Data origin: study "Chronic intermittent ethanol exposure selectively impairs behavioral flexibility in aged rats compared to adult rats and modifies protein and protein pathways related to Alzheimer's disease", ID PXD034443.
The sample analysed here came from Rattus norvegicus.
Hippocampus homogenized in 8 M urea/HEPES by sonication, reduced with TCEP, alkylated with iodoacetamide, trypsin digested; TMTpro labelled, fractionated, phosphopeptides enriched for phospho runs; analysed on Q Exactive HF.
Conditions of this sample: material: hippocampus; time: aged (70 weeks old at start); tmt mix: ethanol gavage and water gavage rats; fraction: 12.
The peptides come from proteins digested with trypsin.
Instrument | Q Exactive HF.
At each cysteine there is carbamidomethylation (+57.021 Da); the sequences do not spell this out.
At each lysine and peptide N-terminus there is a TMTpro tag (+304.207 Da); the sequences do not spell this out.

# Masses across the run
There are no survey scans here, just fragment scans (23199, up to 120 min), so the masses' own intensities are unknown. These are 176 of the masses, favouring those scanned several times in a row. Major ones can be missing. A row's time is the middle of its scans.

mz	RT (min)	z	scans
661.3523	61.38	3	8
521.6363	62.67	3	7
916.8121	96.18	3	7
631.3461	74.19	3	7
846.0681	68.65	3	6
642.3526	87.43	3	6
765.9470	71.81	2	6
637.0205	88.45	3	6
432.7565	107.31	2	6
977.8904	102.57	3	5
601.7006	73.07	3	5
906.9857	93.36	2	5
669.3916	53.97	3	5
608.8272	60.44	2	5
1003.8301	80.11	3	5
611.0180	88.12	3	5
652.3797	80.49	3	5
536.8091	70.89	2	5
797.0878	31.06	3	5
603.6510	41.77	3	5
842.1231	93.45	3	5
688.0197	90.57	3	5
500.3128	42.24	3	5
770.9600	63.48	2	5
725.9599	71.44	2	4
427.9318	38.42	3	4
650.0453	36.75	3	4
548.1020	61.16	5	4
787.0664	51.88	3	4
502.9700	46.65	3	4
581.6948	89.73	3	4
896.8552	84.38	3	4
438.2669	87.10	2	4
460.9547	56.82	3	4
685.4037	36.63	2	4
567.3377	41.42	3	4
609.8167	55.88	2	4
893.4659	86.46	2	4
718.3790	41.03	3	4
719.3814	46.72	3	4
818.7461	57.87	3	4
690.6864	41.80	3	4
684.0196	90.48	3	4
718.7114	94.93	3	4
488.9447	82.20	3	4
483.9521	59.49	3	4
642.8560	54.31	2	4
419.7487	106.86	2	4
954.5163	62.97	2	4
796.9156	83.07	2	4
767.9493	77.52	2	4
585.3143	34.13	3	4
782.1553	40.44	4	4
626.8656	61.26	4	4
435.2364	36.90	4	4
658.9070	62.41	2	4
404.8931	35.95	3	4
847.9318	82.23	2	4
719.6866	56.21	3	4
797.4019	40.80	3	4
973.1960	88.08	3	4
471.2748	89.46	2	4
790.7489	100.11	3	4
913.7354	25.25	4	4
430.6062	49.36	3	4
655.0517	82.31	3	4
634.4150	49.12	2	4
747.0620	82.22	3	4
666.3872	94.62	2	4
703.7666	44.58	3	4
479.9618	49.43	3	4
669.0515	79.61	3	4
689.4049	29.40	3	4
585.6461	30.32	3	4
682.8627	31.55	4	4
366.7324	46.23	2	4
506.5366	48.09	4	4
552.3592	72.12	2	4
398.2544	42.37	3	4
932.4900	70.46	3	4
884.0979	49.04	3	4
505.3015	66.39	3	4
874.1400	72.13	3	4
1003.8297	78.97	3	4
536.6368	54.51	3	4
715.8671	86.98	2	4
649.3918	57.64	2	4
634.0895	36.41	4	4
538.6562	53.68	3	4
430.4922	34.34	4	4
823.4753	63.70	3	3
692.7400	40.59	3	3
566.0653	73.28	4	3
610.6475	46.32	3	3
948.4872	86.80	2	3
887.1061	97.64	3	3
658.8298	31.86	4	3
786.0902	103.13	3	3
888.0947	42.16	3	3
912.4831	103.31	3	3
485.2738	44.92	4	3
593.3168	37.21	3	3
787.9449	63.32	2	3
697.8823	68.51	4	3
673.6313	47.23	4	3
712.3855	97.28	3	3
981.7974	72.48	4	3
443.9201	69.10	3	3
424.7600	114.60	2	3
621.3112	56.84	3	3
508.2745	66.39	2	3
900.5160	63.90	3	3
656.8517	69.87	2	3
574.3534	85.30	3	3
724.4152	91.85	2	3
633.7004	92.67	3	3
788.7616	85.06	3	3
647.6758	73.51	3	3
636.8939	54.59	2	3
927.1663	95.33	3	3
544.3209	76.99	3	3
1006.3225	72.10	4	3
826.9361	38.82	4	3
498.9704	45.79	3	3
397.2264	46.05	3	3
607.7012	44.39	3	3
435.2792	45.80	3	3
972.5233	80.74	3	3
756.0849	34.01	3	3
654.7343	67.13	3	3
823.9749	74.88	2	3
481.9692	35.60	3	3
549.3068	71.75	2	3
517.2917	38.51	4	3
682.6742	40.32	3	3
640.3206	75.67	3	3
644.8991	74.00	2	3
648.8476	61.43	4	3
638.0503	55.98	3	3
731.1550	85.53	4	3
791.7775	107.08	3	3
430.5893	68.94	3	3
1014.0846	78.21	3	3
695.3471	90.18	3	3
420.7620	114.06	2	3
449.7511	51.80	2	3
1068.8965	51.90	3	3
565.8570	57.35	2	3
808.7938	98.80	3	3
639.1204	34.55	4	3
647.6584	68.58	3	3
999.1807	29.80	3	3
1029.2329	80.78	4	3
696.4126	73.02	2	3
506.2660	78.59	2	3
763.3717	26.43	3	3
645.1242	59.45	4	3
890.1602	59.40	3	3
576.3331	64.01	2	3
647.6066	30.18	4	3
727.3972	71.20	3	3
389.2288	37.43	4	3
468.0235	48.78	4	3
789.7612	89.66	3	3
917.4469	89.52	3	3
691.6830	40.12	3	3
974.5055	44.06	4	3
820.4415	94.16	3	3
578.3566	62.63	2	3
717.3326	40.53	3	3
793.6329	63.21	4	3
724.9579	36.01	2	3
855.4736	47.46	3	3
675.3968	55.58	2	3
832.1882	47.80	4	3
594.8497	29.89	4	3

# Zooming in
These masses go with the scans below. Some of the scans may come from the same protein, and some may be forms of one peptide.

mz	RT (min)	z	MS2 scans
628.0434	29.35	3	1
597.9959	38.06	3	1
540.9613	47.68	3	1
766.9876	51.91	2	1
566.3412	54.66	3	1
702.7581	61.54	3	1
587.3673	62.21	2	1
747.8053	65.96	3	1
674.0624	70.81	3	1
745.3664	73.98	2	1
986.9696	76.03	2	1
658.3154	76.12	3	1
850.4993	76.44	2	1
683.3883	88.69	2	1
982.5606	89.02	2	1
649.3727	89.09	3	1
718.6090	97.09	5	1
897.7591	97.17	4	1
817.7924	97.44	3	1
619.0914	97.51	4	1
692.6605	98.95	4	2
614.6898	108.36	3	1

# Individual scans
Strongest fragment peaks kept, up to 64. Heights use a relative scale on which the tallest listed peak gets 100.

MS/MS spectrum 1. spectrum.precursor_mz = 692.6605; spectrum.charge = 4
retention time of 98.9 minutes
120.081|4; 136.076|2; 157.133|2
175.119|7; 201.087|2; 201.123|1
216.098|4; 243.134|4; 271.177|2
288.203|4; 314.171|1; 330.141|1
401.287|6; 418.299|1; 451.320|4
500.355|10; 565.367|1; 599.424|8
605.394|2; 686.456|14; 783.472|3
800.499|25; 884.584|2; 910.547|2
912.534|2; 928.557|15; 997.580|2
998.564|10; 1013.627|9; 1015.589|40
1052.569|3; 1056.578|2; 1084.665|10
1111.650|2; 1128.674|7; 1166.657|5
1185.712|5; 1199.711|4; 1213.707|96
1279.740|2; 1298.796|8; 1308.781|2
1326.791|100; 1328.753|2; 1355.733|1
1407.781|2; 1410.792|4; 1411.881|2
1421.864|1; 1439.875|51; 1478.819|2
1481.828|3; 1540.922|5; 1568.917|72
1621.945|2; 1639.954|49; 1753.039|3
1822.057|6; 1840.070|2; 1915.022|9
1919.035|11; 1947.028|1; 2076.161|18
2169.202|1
Leading candidate: KFEAEILEAISQNSVVIIR
Reliability: very high
From: ATP-dependent RNA helicase A (Dhx9, A0A8I6ABZ7)
Fragment ions: 175.119 (y1), 288.203 (y2), 401.287 (y3), 500.355 (y4), 599.424 (y5), 686.456 (y6), 800.499 (y7), 928.557 (y8), 1015.589 (y9), 1128.674 (y10), 1199.711 (y11), 1328.753 (y12), 884.584 (b2), 1013.627 (b3), 1084.665 (b4), 1213.707 (b5), 1326.791 (b6), 1439.875 (b7), 1568.917 (b8), 1639.954 (b9), 1753.039 (b10), 1840.070 (b11), 2169.202 (b14), 271.177 (y2-NH3), 783.472 (y7-NH3), 910.547 (y8-H2O), 997.580 (y9-H2O), 998.564 (y9-NH3), 1111.650 (y10-NH3), 1308.781 (b6-H2O), 1421.864 (b7-H2O), 1621.945 (b9-H2O), 1822.057 (b11-H2O), 1185.712 (a5), 1298.796 (a6), 1411.881 (a7), 1540.922 (a8), 201.087 (internal EA), 201.123 (internal IS), 216.098 (internal SQ), 243.134 (internal EI), 314.171 (internal AEI), 330.141 (internal SQN), 120.081 (immonium F)

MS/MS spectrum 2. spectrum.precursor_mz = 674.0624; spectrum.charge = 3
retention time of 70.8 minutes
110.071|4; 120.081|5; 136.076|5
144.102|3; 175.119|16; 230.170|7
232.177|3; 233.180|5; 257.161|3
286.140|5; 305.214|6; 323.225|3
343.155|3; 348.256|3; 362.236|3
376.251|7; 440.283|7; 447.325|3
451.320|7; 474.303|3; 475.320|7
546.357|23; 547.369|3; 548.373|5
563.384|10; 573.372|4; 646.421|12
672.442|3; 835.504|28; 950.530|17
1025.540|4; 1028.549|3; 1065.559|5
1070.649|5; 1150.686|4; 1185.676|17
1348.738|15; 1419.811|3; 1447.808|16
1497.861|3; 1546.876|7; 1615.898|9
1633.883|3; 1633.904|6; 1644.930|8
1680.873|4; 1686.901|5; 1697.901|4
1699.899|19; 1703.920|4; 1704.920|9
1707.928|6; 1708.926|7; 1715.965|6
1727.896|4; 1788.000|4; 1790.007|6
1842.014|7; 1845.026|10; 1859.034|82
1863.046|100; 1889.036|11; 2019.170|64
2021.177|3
Leading candidate: AFKDDYVVSLVR
Reliability: very high
From: Mitochondrial ribosomal protein L39 (Mrpl39, A0A8I6A9P7)
Fragment ions: 175.119 (y1), 474.303 (y4), 573.372 (y5), 672.442 (y6), 835.504 (y7), 950.530 (y8), 1065.559 (y9), 1497.861 (y10), 1644.930 (y11), 376.251 (b1), 1070.649 (b4), 1185.676 (b5), 1348.738 (b6), 1447.808 (b7), 1546.876 (b8), 1633.904 (b9), 257.161 (y2-NH3), 1615.898 (b9-H2O), 348.256 (a1), 1419.811 (a7), 120.081 (immonium F), 136.076 (immonium Y), 305.214 (cleaved tag)

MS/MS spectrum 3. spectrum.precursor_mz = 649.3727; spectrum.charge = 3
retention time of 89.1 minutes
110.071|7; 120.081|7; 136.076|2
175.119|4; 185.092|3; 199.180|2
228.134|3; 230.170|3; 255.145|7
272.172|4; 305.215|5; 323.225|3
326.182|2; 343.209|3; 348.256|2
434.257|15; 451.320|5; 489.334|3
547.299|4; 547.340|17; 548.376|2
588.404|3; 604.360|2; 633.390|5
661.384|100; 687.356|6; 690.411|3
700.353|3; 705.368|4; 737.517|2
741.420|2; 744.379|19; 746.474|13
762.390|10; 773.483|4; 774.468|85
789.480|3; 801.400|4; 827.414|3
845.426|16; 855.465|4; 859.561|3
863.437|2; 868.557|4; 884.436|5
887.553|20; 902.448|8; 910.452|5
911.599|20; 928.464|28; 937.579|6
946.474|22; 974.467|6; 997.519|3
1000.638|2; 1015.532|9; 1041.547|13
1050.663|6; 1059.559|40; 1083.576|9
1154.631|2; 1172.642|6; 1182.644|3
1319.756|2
Leading candidate: unidentified

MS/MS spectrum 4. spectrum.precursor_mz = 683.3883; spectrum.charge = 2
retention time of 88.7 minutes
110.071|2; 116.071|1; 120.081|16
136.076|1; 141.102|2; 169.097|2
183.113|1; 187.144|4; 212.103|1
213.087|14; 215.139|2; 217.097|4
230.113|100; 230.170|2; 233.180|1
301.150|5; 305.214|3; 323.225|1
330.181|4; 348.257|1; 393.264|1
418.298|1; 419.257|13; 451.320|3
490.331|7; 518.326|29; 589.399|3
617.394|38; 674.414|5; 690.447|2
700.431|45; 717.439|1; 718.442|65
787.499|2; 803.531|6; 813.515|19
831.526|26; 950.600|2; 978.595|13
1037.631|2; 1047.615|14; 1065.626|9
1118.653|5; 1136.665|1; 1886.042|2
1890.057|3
Leading candidate: NVVTIFSAPN
Reliability: very high
From: Serine/threonine-protein phosphatase 2A catalytic subunit alpha isoform (Ppp2ca, P63331) (or a close relative)
Fragment ions: 230.113 (y2), 301.150 (y3), 419.257 (b1), 518.326 (b2), 617.394 (b3), 718.442 (b4), 831.526 (b5), 978.595 (b6), 1065.626 (b7), 1136.665 (b8), 212.103 (y2-H2O), 213.087 (y2-NH3), 700.431 (b4-H2O), 813.515 (b5-H2O), 1047.615 (b7-H2O), 1118.653 (b8-H2O), 490.331 (a2), 589.399 (a3), 690.447 (a4), 803.531 (a5), 950.600 (a6), 1037.631 (a7), 141.102 (internal AP-CO), 169.097 (internal AP), 187.144 (internal TI-CO), 215.139 (internal TI), 120.081 (immonium F), 305.214 (cleaved tag)

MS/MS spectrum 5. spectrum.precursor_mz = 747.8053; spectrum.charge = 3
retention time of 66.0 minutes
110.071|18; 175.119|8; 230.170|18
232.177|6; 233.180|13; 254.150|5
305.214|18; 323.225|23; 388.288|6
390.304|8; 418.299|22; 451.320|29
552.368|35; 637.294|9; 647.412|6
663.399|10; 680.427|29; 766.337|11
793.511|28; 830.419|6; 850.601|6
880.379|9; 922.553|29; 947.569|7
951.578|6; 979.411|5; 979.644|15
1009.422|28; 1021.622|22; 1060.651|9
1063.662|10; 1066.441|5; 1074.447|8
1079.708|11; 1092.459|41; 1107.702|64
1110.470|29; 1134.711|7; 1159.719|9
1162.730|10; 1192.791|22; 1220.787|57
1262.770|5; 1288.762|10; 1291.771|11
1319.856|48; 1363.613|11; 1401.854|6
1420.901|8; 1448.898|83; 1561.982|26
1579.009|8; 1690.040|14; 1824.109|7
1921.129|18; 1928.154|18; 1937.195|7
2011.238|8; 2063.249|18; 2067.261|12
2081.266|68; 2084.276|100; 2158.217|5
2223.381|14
Leading candidate: LKEQIVELQTK
Reliability: very high
From: RB1-inducible coiled-coil protein 1 (Rb1cc1, D3ZHK4)
Fragment ions: 451.320 (y1), 552.368 (y2), 680.427 (y3), 793.511 (y4), 922.553 (y5), 1021.622 (y6), 1134.711 (y7), 1262.770 (y8), 1824.109 (y10), 418.299 (b1), 850.601 (b2), 979.644 (b3), 1107.702 (b4), 1220.787 (b5), 1319.856 (b6), 1448.898 (b7), 1561.982 (b8), 1690.040 (b9), 663.399 (y3-NH3), 390.304 (a1), 1079.708 (a4), 1192.791 (a5), 1420.901 (a7), 305.214 (cleaved tag)

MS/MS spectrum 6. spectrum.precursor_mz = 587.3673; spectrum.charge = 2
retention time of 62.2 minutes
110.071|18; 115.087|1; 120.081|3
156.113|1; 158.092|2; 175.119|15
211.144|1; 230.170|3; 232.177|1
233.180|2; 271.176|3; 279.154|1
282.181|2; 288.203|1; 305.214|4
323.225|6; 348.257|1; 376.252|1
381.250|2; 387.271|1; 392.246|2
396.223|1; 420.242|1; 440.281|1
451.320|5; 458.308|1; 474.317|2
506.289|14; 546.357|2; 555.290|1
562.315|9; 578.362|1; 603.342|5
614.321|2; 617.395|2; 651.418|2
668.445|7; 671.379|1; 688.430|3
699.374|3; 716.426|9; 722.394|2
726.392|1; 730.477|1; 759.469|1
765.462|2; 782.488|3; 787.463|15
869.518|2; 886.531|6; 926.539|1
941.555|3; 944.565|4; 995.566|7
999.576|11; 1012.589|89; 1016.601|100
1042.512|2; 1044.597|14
Leading candidate: SNPLAVLR
Reliability: very high
From: (Lyso)-N-acylphosphatidylethanolamine lipase (Abhd4, A0A8I6ADA8)
Fragment ions: 175.119 (y1), 288.203 (y2), 387.271 (y3), 458.308 (y4), 668.445 (y6), 782.488 (y7), 392.246 (b1), 506.289 (b2), 603.342 (b3), 716.426 (b4), 787.463 (b5), 886.531 (b6), 158.092 (y1-NH3), 271.176 (y2-NH3), 651.418 (y6-NH3), 765.462 (y7-NH3), 688.430 (a4), 759.469 (a5), 578.362 (parent-H2O++), 282.181 (internal PLA), 381.250 (internal PLAV), 396.223 (internal NPLA), 305.214 (cleaved tag)

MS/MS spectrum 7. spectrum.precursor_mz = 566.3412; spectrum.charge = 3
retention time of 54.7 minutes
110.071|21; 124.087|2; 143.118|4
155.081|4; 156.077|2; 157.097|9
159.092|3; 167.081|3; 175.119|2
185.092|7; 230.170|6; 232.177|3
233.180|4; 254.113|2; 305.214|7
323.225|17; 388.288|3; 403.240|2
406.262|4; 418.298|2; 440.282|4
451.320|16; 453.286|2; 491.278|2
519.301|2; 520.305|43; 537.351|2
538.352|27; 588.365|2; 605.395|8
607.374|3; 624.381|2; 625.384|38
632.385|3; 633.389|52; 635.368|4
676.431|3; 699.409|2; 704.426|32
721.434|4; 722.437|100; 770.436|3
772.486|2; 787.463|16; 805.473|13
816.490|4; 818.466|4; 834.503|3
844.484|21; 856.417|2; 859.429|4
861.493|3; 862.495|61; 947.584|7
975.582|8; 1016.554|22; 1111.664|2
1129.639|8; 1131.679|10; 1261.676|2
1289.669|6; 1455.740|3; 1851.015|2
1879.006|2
Leading candidate: TNLATGIPSSK
Reliability: very high
From: Transmembrane protein 230 (Tmem230, Q5BJP5)
Fragment ions: 451.320 (y1), 538.352 (y2), 625.384 (y3), 722.437 (y4), 406.262 (b1), 520.305 (b2), 633.389 (b3), 704.426 (b4), 805.473 (b5), 862.495 (b6), 975.582 (b7), 607.374 (y3-H2O), 787.463 (b5-H2O), 844.484 (b6-H2O), 605.395 (a3), 676.431 (a4), 834.503 (a6), 947.584 (a7), 157.097 (internal PS-CO), 167.081 (internal PS-H2O), 185.092 (internal PS), 305.214 (cleaved tag)

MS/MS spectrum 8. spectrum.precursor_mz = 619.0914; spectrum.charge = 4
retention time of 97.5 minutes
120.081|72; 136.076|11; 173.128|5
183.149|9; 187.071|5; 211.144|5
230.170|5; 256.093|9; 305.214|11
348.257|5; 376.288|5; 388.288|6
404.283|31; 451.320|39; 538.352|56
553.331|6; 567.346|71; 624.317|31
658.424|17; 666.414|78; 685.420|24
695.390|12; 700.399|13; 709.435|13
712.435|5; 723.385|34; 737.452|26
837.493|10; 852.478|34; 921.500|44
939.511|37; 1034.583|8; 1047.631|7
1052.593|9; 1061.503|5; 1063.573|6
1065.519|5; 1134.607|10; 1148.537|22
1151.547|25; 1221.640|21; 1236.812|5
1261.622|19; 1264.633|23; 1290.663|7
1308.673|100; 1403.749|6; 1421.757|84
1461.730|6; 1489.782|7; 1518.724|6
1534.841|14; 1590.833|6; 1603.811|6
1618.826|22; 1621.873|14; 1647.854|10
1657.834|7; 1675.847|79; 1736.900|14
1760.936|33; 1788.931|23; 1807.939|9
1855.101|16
Leading candidate: VYVADSLISSAGEGLFSK + a sodium ion in place of a proton (+21.982 Da) (site open)
Reliability: high
From: Histone-lysine N-methyltransferase SETD7 (Setd7, A0A8I6A0F7)
Fragment ions: 451.320 (y1), 538.352 (y2), 685.420 (y3), 1063.573 (y7), 1134.607 (y8), 1221.640 (y9), 1308.673 (y10), 1421.757 (y11), 1534.841 (y12), 1621.873 (y13), 1736.900 (y14), 1807.939 (y15), 404.283 (b1), 567.346 (b2), 666.414 (b3), 737.452 (b4), 852.478 (b5), 939.511 (b6), 1052.593 (b7), 1618.826 (b13), 1675.847 (b14), 1788.931 (b15), 1290.663 (y10-H2O), 1403.749 (y11-H2O), 921.500 (b6-H2O), 1034.583 (b7-H2O), 1657.834 (b14-H2O), 376.288 (a1), 1590.833 (a13), 1647.854 (a14), 1760.936 (a15), 187.071 (internal AD), 120.081 (immonium F), 136.076 (immonium Y), 305.214 (cleaved tag)

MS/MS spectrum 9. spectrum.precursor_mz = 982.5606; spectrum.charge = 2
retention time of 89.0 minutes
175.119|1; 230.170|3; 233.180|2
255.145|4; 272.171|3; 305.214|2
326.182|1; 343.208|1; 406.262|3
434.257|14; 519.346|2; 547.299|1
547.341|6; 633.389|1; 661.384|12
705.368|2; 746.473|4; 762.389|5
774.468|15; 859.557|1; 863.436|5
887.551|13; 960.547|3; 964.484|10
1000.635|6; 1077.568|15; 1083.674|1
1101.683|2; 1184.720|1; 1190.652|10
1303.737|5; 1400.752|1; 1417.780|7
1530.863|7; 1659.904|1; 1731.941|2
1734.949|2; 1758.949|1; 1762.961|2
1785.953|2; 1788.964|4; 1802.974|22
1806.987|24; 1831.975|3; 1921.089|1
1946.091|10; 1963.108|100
Leading candidate: ELNLILTTGGTGFAPR
Reliability: very high
From: Gephyrin (Gphn, Q03555)
Fragment ions: 175.119 (y1), 272.171 (y2), 343.208 (y3), 547.299 (y5), 705.368 (y7), 762.389 (y8), 863.436 (y9), 964.484 (y10), 1077.568 (y11), 1190.652 (y12), 1303.737 (y13), 1417.780 (y14), 1530.863 (y15), 434.257 (b1), 547.341 (b2), 661.384 (b3), 774.468 (b4), 887.551 (b5), 1000.635 (b6), 1101.683 (b7), 255.145 (y2-NH3), 326.182 (y3-NH3), 1400.752 (y14-NH3), 1083.674 (b7-H2O), 1184.720 (b8-H2O), 406.262 (a1), 519.346 (a2), 633.389 (a3), 746.473 (a4), 859.557 (a5), 305.214 (cleaved tag)

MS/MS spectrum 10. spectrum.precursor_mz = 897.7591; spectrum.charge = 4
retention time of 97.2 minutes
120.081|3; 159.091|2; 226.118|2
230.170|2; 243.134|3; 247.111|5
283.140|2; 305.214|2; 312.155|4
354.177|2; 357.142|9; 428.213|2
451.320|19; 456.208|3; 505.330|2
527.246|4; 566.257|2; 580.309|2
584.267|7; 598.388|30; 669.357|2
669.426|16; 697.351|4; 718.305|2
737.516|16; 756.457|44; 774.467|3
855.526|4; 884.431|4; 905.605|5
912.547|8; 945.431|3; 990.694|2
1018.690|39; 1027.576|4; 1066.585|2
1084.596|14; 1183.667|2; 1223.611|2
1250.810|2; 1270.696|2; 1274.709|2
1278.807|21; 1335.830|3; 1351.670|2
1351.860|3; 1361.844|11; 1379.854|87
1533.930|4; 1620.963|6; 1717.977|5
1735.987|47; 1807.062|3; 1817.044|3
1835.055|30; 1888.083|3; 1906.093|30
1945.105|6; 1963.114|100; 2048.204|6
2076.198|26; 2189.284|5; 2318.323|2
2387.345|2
Leading candidate: KPALPYTPGSDVAGIIESVGDGVSAFK
Reliability: very high
From: Quinone oxidoreductase (Cryz, Q6AYT0)
Fragment ions: 451.320 (y1), 598.388 (y2), 669.426 (y3), 756.457 (y4), 855.526 (y5), 912.547 (y6), 1027.576 (y7), 1084.596 (y8), 1183.667 (y9), 1270.696 (y10), 737.516 (b1), 905.605 (b3), 1018.690 (b4), 1278.807 (b6), 1379.854 (b7), 1533.930 (b9), 1620.963 (b10), 1735.987 (b11), 1835.055 (b12), 1906.093 (b13), 1963.114 (b14), 2076.198 (b15), 2189.284 (b16), 2318.323 (b17), 1066.585 (y8-H2O), 1361.844 (b7-H2O), 1717.977 (b11-H2O), 1817.044 (b12-H2O), 1888.083 (b13-H2O), 1945.105 (b14-H2O), 2387.345 (b18-H2O), 990.694 (a4), 1250.810 (a6), 1351.860 (a7), 1807.062 (a12), 2048.204 (a15), 243.134 (internal IE), 357.142 (internal PGSD), 456.208 (internal PGSDV), 527.246 (internal PGSDVA), 120.081 (immonium F), 305.214 (cleaved tag)

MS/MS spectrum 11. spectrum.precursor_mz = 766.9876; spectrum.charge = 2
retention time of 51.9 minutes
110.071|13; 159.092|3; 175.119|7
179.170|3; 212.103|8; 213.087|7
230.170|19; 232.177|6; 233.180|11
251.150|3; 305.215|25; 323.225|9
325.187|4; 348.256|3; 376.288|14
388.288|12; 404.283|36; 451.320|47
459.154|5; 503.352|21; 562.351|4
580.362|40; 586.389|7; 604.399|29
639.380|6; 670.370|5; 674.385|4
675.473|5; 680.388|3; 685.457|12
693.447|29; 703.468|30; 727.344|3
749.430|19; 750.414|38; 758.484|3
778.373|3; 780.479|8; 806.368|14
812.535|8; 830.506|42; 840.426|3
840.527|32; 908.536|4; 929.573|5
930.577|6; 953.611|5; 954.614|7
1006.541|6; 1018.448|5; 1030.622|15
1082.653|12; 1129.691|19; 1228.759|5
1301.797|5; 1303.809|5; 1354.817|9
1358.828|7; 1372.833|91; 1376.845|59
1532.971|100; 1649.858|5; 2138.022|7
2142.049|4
Leading candidate: VVTVHLEK
Reliability: very high
From: Nuclear migration protein nudC (Nudc, Q63525)
Fragment ions: 451.320 (y1), 580.362 (y2), 693.447 (y3), 830.506 (y4), 929.573 (y5), 1030.622 (y6), 1129.691 (y7), 404.283 (b1), 503.352 (b2), 604.399 (b3), 703.468 (b4), 840.527 (b5), 953.611 (b6), 1082.653 (b7), 562.351 (y2-H2O), 586.389 (b3-H2O), 685.457 (b4-H2O), 376.288 (a1), 675.473 (a4), 812.535 (a5), 1532.971 (parent), 251.150 (internal HL), 110.071 (immonium H), 305.215 (cleaved tag)

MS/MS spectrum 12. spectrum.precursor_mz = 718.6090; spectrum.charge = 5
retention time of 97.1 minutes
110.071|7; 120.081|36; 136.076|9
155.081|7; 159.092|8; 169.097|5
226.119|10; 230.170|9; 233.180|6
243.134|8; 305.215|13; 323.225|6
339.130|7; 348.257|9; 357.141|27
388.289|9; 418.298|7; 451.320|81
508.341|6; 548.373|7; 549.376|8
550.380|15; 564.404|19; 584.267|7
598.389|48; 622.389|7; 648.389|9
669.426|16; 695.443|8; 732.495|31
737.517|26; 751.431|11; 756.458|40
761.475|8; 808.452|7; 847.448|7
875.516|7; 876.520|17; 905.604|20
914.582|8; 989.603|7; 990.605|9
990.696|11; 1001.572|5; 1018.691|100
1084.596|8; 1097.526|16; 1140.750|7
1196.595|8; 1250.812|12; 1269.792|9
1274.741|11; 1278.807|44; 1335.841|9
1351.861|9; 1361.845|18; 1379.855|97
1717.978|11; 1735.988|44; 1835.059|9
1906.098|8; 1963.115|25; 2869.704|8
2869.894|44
Leading candidate: KPALPYTPGSDVAGIIESVGDGVSAFK selected as M+1
Reliability: very high
From: Quinone oxidoreductase (Cryz, Q6AYT0)
Fragment ions: 451.320 (y1), 598.389 (y2), 669.426 (y3), 756.458 (y4), 1084.596 (y8), 737.517 (b1), 905.604 (b3), 1018.691 (b4), 1278.807 (b6), 1379.855 (b7), 1735.988 (b11), 1835.059 (b12), 1906.098 (b13), 1963.115 (b14), 549.376 (b5-H2O++), 1361.845 (b7-H2O), 1717.978 (b11-H2O), 990.696 (a4), 1250.812 (a6), 1351.861 (a7), 155.081 (internal PG), 169.097 (internal PA), 243.134 (internal IE), 357.141 (internal PGSD), 120.081 (immonium F), 136.076 (immonium Y), 305.215 (cleaved tag)

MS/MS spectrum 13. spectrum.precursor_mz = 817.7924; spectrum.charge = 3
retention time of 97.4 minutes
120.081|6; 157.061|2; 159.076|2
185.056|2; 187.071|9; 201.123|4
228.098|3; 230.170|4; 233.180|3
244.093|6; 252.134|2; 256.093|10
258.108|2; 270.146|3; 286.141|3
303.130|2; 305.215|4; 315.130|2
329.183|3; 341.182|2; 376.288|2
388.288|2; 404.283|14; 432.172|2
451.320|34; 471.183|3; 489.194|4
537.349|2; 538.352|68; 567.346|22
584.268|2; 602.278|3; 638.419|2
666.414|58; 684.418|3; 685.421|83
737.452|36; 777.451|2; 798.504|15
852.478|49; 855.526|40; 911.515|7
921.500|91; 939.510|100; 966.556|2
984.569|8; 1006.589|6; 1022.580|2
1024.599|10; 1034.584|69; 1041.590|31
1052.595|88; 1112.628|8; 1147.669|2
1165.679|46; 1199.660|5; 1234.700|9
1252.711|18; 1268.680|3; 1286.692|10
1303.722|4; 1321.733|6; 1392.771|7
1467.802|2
Compared with scan 8, this peptide measures about 21.98 Da lighter. Shared peaks include scan 8's b3, b4, b5, b6, b7, y1, y2 and y3. Shifted by that mass: that scan's y7 to 1041.590, y8 to 1112.628, y9 to 1199.660, y10 to 1286.692.
Leading candidate: VYVADSLISSAGEGLFSK
Reliability: very high
From: Histone-lysine N-methyltransferase SETD7 (Setd7, A0A8I6A0F7)
Fragment ions: 451.320 (y1), 538.352 (y2), 685.421 (y3), 798.504 (y4), 855.526 (y5), 984.569 (y6), 1041.590 (y7), 1112.628 (y8), 1199.660 (y9), 1286.692 (y10), 404.283 (b1), 567.346 (b2), 666.414 (b3), 737.452 (b4), 852.478 (b5), 939.510 (b6), 1052.595 (b7), 1165.679 (b8), 1252.711 (b9), 1467.802 (b12), 966.556 (y6-H2O), 1268.680 (y10-H2O), 921.500 (b6-H2O), 1034.584 (b7-H2O), 1147.669 (b8-H2O), 1234.700 (b9-H2O), 1321.733 (b10-H2O), 1392.771 (b11-H2O), 376.288 (a1), 638.419 (a3), 911.515 (a6), 1024.599 (a7), 159.076 (internal SA), 187.071 (internal AD), 201.123 (internal SL), 244.093 (internal GEG), 258.108 (internal AGE), 286.141 (internal VAD), 303.130 (internal SSAG), 315.130 (internal AGEG), 120.081 (immonium F), 305.215 (cleaved tag)

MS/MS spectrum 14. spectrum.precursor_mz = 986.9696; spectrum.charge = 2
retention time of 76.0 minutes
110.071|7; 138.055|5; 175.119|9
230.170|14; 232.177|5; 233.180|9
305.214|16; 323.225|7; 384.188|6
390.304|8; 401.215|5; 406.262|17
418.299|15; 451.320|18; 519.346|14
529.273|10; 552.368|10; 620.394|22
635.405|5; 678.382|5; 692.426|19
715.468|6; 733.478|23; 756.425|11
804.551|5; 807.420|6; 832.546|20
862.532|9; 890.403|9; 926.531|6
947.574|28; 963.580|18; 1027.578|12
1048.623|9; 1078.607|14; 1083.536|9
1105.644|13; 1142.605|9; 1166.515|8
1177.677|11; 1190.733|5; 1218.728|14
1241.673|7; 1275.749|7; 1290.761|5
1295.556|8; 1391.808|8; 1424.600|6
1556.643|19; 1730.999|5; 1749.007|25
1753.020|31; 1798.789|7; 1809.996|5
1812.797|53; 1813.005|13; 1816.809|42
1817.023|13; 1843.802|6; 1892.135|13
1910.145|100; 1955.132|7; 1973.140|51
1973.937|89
Leading candidate: IMEEFEMTEQPER
Reliability: high
From: Protein OSCP1 (Oscp1, Q4QQS3)
Fragment ions: 175.119 (y1), 401.215 (y3), 529.273 (y4), 890.403 (y7), 1166.515 (y9), 1295.556 (y10), 1424.600 (y11), 418.299 (b1), 678.382 (b3), 807.420 (b4), 1083.536 (b6), 384.188 (y3-NH3), 390.304 (a1), 305.214 (cleaved tag)

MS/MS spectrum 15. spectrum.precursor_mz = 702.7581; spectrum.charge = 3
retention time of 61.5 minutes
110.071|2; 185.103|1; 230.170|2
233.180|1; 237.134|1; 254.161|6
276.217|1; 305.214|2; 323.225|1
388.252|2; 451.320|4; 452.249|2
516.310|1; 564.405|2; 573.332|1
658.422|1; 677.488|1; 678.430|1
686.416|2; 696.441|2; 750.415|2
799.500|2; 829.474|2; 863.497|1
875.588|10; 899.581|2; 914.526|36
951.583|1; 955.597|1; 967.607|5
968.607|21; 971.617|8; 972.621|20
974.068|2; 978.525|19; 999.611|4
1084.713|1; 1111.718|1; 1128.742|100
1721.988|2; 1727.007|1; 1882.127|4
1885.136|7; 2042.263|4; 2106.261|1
Leading candidate: M[Oxidation]QGILDPRPTIIK
Reliability: very high
From: Gephyrin (Gphn, Q03555)
Fragment ions: 451.320 (y1), 564.405 (y2), 677.488 (y3), 875.588 (y5), 1128.742 (y7), 452.249 (b1), 750.415 (b4), 863.497 (b5), 978.525 (b6), 1111.718 (y7-NH3), 516.310 (b2-CH4SO), 573.332 (b3-CH4SO), 686.416 (b4-CH4SO), 799.500 (b5-CH4SO), 914.526 (b6-CH4SO), 2106.261 (parent), 254.161 (internal PR), 678.430 (internal PRPTII), 305.214 (cleaved tag)

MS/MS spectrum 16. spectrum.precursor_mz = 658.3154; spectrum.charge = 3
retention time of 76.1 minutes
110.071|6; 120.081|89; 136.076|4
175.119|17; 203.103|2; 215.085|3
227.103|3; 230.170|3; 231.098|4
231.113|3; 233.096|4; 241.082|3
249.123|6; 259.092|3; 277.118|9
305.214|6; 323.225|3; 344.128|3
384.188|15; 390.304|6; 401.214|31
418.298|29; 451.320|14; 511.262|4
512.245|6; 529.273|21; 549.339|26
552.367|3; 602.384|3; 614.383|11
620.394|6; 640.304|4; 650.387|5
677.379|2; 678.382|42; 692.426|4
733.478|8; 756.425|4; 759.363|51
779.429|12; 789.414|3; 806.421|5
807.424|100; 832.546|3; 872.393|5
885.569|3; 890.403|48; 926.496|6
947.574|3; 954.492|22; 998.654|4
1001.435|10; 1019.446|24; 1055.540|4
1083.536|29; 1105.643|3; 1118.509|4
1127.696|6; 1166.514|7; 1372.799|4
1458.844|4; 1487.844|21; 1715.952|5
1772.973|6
Same neutral mass as scan 14, in a different charge state and at about the same time. Shared peaks include scan 14's b3, b4, b6, y1, y3, y4, y7 and y9.
Leading candidate: IMEEFEMTEQPER
Reliability: very high
From: Protein OSCP1 (Oscp1, Q4QQS3)
Fragment ions: 175.119 (y1), 401.214 (y3), 529.273 (y4), 759.363 (y6), 890.403 (y7), 1019.446 (y8), 1166.514 (y9), 418.298 (b1), 549.339 (b2), 678.382 (b3), 807.424 (b4), 954.492 (b5), 1083.536 (b6), 384.188 (y3-NH3), 511.262 (y4-H2O), 512.245 (y4-NH3), 640.304 (y5-H2O), 872.393 (y7-H2O), 1001.435 (y8-H2O), 789.414 (b4-H2O), 390.304 (a1), 650.387 (a3), 779.429 (a4), 926.496 (a5), 1055.540 (a6), 203.103 (internal TE-CO), 215.085 (internal MT-H2O), 227.103 (internal PE), 231.098 (internal TE), 233.096 (internal MT), 241.082 (internal EE-H2O), 249.123 (internal EF-CO), 259.092 (internal EE), 277.118 (internal EF), 120.081 (immonium F), 305.214 (cleaved tag)

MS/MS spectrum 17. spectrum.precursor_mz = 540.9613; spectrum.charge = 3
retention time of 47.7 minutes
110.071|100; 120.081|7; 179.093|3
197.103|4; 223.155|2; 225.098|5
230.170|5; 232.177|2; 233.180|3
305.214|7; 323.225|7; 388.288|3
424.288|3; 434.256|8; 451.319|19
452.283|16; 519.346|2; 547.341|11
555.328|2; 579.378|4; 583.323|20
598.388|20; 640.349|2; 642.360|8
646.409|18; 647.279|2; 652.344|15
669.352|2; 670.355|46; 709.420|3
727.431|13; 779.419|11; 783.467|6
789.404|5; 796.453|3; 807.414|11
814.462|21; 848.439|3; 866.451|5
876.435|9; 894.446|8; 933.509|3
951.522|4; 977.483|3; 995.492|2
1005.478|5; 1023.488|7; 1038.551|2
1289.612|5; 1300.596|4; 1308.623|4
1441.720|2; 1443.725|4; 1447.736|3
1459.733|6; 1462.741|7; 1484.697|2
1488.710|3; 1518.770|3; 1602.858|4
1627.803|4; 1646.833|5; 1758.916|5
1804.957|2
Leading candidate: FMSHSEFK
Reliability: very high
From: Stalled ribosome sensor GCN1 (Gcn1, F1LRI5)
Fragment ions: 451.319 (y1), 598.388 (y2), 727.431 (y3), 814.462 (y4), 951.522 (y5), 1038.551 (y6), 452.283 (b1), 583.323 (b2), 670.355 (b3), 807.414 (b4), 894.446 (b5), 1023.488 (b6), 709.420 (y3-H2O), 796.453 (y4-H2O), 933.509 (y5-H2O), 652.344 (b3-H2O), 789.404 (b4-H2O), 876.435 (b5-H2O), 1005.478 (b6-H2O), 424.288 (a1), 555.328 (a2), 642.360 (a3), 779.419 (a4), 866.451 (a5), 995.492 (a6), 197.103 (internal SH-CO), 225.098 (internal SH), 110.071 (immonium H), 120.081 (immonium F), 305.214 (cleaved tag)

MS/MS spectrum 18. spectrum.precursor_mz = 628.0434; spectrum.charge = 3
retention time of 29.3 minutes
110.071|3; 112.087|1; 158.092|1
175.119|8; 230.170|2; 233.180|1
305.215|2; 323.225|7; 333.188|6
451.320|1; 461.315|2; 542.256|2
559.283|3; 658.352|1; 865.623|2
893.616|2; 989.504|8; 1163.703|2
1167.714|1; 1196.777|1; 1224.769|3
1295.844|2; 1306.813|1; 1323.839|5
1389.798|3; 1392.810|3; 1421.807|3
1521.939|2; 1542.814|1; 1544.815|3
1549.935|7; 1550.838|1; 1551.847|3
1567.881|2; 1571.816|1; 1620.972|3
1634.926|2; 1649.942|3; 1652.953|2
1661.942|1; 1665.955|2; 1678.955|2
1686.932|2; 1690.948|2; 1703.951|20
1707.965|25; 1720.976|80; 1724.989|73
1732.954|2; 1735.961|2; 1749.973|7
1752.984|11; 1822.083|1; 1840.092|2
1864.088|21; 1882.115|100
Leading candidate: RKPAYVPEASR
Reliability: high
From: Numb-like protein (Numbl, A1L1I3)
Fragment ions: 175.119 (y1), 333.188 (y3), 559.283 (y5), 658.352 (y6), 989.504 (y9), 1421.807 (y10), 461.315 (b1), 893.616 (b2), 1224.769 (b5), 1323.839 (b6), 1549.935 (b8), 1620.972 (b9), 158.092 (y1-NH3), 542.256 (y5-NH3), 1306.813 (b6-NH3), 865.623 (a2), 1196.777 (a5), 1295.844 (a6), 1521.939 (a8), 1882.115 (parent), 112.087 (immonium R-NH3), 305.215 (cleaved tag)

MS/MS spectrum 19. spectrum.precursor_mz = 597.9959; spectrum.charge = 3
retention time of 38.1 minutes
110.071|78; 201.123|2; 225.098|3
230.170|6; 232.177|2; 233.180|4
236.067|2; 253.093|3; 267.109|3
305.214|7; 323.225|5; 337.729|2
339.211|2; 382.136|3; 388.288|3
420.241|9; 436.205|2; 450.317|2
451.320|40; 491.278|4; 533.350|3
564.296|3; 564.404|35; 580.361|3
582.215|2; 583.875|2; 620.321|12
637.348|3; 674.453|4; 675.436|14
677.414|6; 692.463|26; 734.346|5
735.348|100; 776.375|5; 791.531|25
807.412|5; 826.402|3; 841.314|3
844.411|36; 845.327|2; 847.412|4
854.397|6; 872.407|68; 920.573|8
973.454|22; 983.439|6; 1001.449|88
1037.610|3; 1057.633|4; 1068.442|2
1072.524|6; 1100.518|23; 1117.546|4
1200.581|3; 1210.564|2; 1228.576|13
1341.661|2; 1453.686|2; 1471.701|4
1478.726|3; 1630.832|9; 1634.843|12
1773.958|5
Leading candidate: DAEN[Deamidated]HEVQLK
Reliability: very high
From: Nuclear migration protein nudC (Nudc, Q63525)
Fragment ions: 451.320 (y1), 564.404 (y2), 692.463 (y3), 791.531 (y4), 920.573 (y5), 1057.633 (y6), 420.241 (b1), 491.278 (b2), 620.321 (b3), 735.348 (b4), 872.407 (b5), 1001.449 (b6), 1100.518 (b7), 1228.576 (b8), 1341.661 (b9), 674.453 (y3-H2O), 675.436 (y3-NH3), 854.397 (b5-H2O), 983.439 (b6-H2O), 1210.564 (b8-H2O), 844.411 (a5), 973.454 (a6), 1072.524 (a7), 1200.581 (a8), 225.098 (internal N[Deamidated]H-CO), 253.093 (internal N[Deamidated]H), 267.109 (internal HE), 382.136 (internal EN[Deamidated]H), 110.071 (immonium H), 305.214 (cleaved tag)

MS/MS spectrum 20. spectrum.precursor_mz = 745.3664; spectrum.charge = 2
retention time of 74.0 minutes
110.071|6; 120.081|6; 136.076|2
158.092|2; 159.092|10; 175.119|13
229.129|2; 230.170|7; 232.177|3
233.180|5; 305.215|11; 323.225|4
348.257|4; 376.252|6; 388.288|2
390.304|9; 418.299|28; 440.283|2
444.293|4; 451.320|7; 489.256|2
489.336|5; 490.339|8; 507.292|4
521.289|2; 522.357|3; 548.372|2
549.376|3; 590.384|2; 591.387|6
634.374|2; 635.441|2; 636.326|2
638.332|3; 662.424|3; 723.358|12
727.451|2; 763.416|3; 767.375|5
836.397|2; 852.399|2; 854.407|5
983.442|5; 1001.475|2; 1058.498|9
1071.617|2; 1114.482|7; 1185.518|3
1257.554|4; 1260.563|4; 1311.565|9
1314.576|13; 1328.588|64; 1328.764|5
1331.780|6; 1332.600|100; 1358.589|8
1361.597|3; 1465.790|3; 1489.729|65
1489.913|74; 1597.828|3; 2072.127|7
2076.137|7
Leading candidate: AMMESFGWAR
Reliability: very high
From: (Lyso)-N-acylphosphatidylethanolamine lipase (Abhd4, A0A8I6ADA8)
Fragment ions: 175.119 (y1), 489.256 (y4), 636.326 (y5), 723.358 (y6), 852.399 (y7), 983.442 (y8), 1114.482 (y9), 376.252 (b1), 507.292 (b2), 638.332 (b3), 767.375 (b4), 854.407 (b5), 1001.475 (b6), 1058.498 (b7), 158.092 (y1-NH3), 229.129 (y2-NH3), 836.397 (b5-H2O), 348.257 (a1), 1489.729 (parent), 120.081 (immonium F), 159.092 (immonium W), 305.215 (cleaved tag)

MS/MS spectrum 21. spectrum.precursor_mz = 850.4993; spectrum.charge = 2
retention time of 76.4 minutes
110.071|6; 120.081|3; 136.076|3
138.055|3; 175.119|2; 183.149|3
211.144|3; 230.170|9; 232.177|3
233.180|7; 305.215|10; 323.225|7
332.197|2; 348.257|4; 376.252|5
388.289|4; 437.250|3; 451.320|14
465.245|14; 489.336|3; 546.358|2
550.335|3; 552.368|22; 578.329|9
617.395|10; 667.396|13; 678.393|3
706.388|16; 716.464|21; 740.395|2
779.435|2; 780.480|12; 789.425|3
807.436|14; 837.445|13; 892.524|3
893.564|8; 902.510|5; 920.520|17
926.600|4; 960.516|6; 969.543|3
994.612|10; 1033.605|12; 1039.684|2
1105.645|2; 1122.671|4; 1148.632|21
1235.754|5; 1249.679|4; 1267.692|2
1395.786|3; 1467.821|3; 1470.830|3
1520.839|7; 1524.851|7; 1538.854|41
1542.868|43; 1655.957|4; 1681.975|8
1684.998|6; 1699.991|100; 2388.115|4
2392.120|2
Leading candidate: CLQTLLDTK
Reliability: very high
From: Stalled ribosome sensor GCN1 (Gcn1, F1LRI5)
Fragment ions: 451.320 (y1), 552.368 (y2), 667.396 (y3), 780.480 (y4), 893.564 (y5), 994.612 (y6), 1122.671 (y7), 1235.754 (y8), 465.245 (b1), 578.329 (b2), 706.388 (b3), 807.436 (b4), 920.520 (b5), 1033.605 (b6), 1148.632 (b7), 1249.679 (b8), 1105.645 (y7-NH3), 789.425 (b4-H2O), 902.510 (b5-H2O), 437.250 (a1), 550.335 (a2), 678.393 (a3), 892.524 (a5), 1699.991 (parent), 305.215 (cleaved tag)

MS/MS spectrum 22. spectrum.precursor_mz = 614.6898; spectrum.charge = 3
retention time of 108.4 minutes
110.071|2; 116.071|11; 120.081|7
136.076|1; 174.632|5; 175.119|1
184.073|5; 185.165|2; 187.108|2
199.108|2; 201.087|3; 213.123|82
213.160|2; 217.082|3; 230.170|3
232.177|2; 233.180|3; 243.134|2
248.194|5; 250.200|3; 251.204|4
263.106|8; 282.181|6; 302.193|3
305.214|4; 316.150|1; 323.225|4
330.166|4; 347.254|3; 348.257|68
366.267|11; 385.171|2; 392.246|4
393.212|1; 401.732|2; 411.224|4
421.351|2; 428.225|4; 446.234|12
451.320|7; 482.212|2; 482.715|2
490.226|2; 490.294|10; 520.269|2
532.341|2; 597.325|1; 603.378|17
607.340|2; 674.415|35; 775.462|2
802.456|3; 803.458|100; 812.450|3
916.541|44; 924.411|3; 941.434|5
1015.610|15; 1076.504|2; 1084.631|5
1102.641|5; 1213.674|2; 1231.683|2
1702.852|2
Leading candidate: ANLAELVSELVSVPP
Reliability: very high
From: Solute carrier family 41 member 3 (Slc41a3, Q3SWT5)
Fragment ions: 116.071 (y1), 213.123 (y2), 490.294 (b2), 603.378 (b3), 674.415 (b4), 803.458 (b5), 916.541 (b6), 1015.610 (b7), 1102.641 (b8), 1231.683 (b9), 1084.631 (b8-H2O), 1213.674 (b9-H2O), 348.257 (a1), 775.462 (a5), 185.165 (internal LV-CO), 187.108 (internal VS), 201.087 (internal AE), 213.160 (internal LV), 217.082 (internal SE), 243.134 (internal EL), 316.150 (internal VSE), 330.166 (internal SEL), 305.214 (cleaved tag)

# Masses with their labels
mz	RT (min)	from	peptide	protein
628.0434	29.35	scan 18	RKPAYVPEASR	Numbl
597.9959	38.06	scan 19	DAEN[Deamidated]HEVQLK	Nudc
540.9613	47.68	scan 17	FMSHSEFK	Gcn1
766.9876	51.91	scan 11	VVTVHLEK	Nudc
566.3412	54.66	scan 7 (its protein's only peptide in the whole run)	TNLATGIPSSK	Tmem230 (rests on one peptide)
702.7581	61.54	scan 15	M[Oxidation]QGILDPRPTIIK	Gphn
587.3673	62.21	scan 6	SNPLAVLR	Abhd4
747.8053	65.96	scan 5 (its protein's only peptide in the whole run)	LKEQIVELQTK	Rb1cc1 (rests on one peptide)
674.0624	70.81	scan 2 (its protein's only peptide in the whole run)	AFKDDYVVSLVR	Mrpl39 (rests on one peptide)
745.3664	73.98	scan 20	AMMESFGWAR	Abhd4
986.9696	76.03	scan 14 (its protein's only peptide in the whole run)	IMEEFEMTEQPER	Oscp1 (rests on one peptide)
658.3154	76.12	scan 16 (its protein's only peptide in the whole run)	IMEEFEMTEQPER	Oscp1 (rests on one peptide)
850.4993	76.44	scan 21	CLQTLLDTK	Gcn1
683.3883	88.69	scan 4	NVVTIFSAPN	Ppp2ca (or a close relative)
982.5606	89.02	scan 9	ELNLILTTGGTGFAPR	Gphn
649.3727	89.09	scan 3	not assigned	-
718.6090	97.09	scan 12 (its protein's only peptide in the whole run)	KPALPYTPGSDVAGIIESVGDGVSAFK selected as M+1	Cryz (rests on one peptide)
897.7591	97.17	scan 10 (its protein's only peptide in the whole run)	KPALPYTPGSDVAGIIESVGDGVSAFK	Cryz (rests on one peptide)
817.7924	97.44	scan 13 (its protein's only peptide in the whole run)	VYVADSLISSAGEGLFSK	Setd7 (rests on one peptide)
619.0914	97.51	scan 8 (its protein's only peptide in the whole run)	VYVADSLISSAGEGLFSK with a sodium ion in place of a proton (+21.982 Da); the site is not settled	Setd7 (rests on one peptide)
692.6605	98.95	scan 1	KFEAEILEAISQNSVVIIR	Dhx9
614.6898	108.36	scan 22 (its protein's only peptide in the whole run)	ANLAELVSELVSVPP	Slc41a3 (rests on one peptide)

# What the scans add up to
- Scans 6 and 20: 2 peptides of (Lyso)-N-acylphosphatidylethanolamine lipase (Abhd4, A0A8I6ADA8). These scans cover residues 237-244 and 294-303 of its 378 residues.
- Scans 9 and 15: 2 peptides of Gephyrin (Gphn, Q03555). These scans cover residues 78-93 and 678-690 of its 768 residues.
- Scans 11 and 19: 2 peptides of Nuclear migration protein nudC (Nudc, Q63525). These scans cover residues 124-133 and 241-248 of its 332 residues.
- Scans 17 and 21: 2 peptides of Stalled ribosome sensor GCN1 (Gcn1, F1LRI5). These scans cover residues 252-259 and 1595-1603 of its 2671 residues.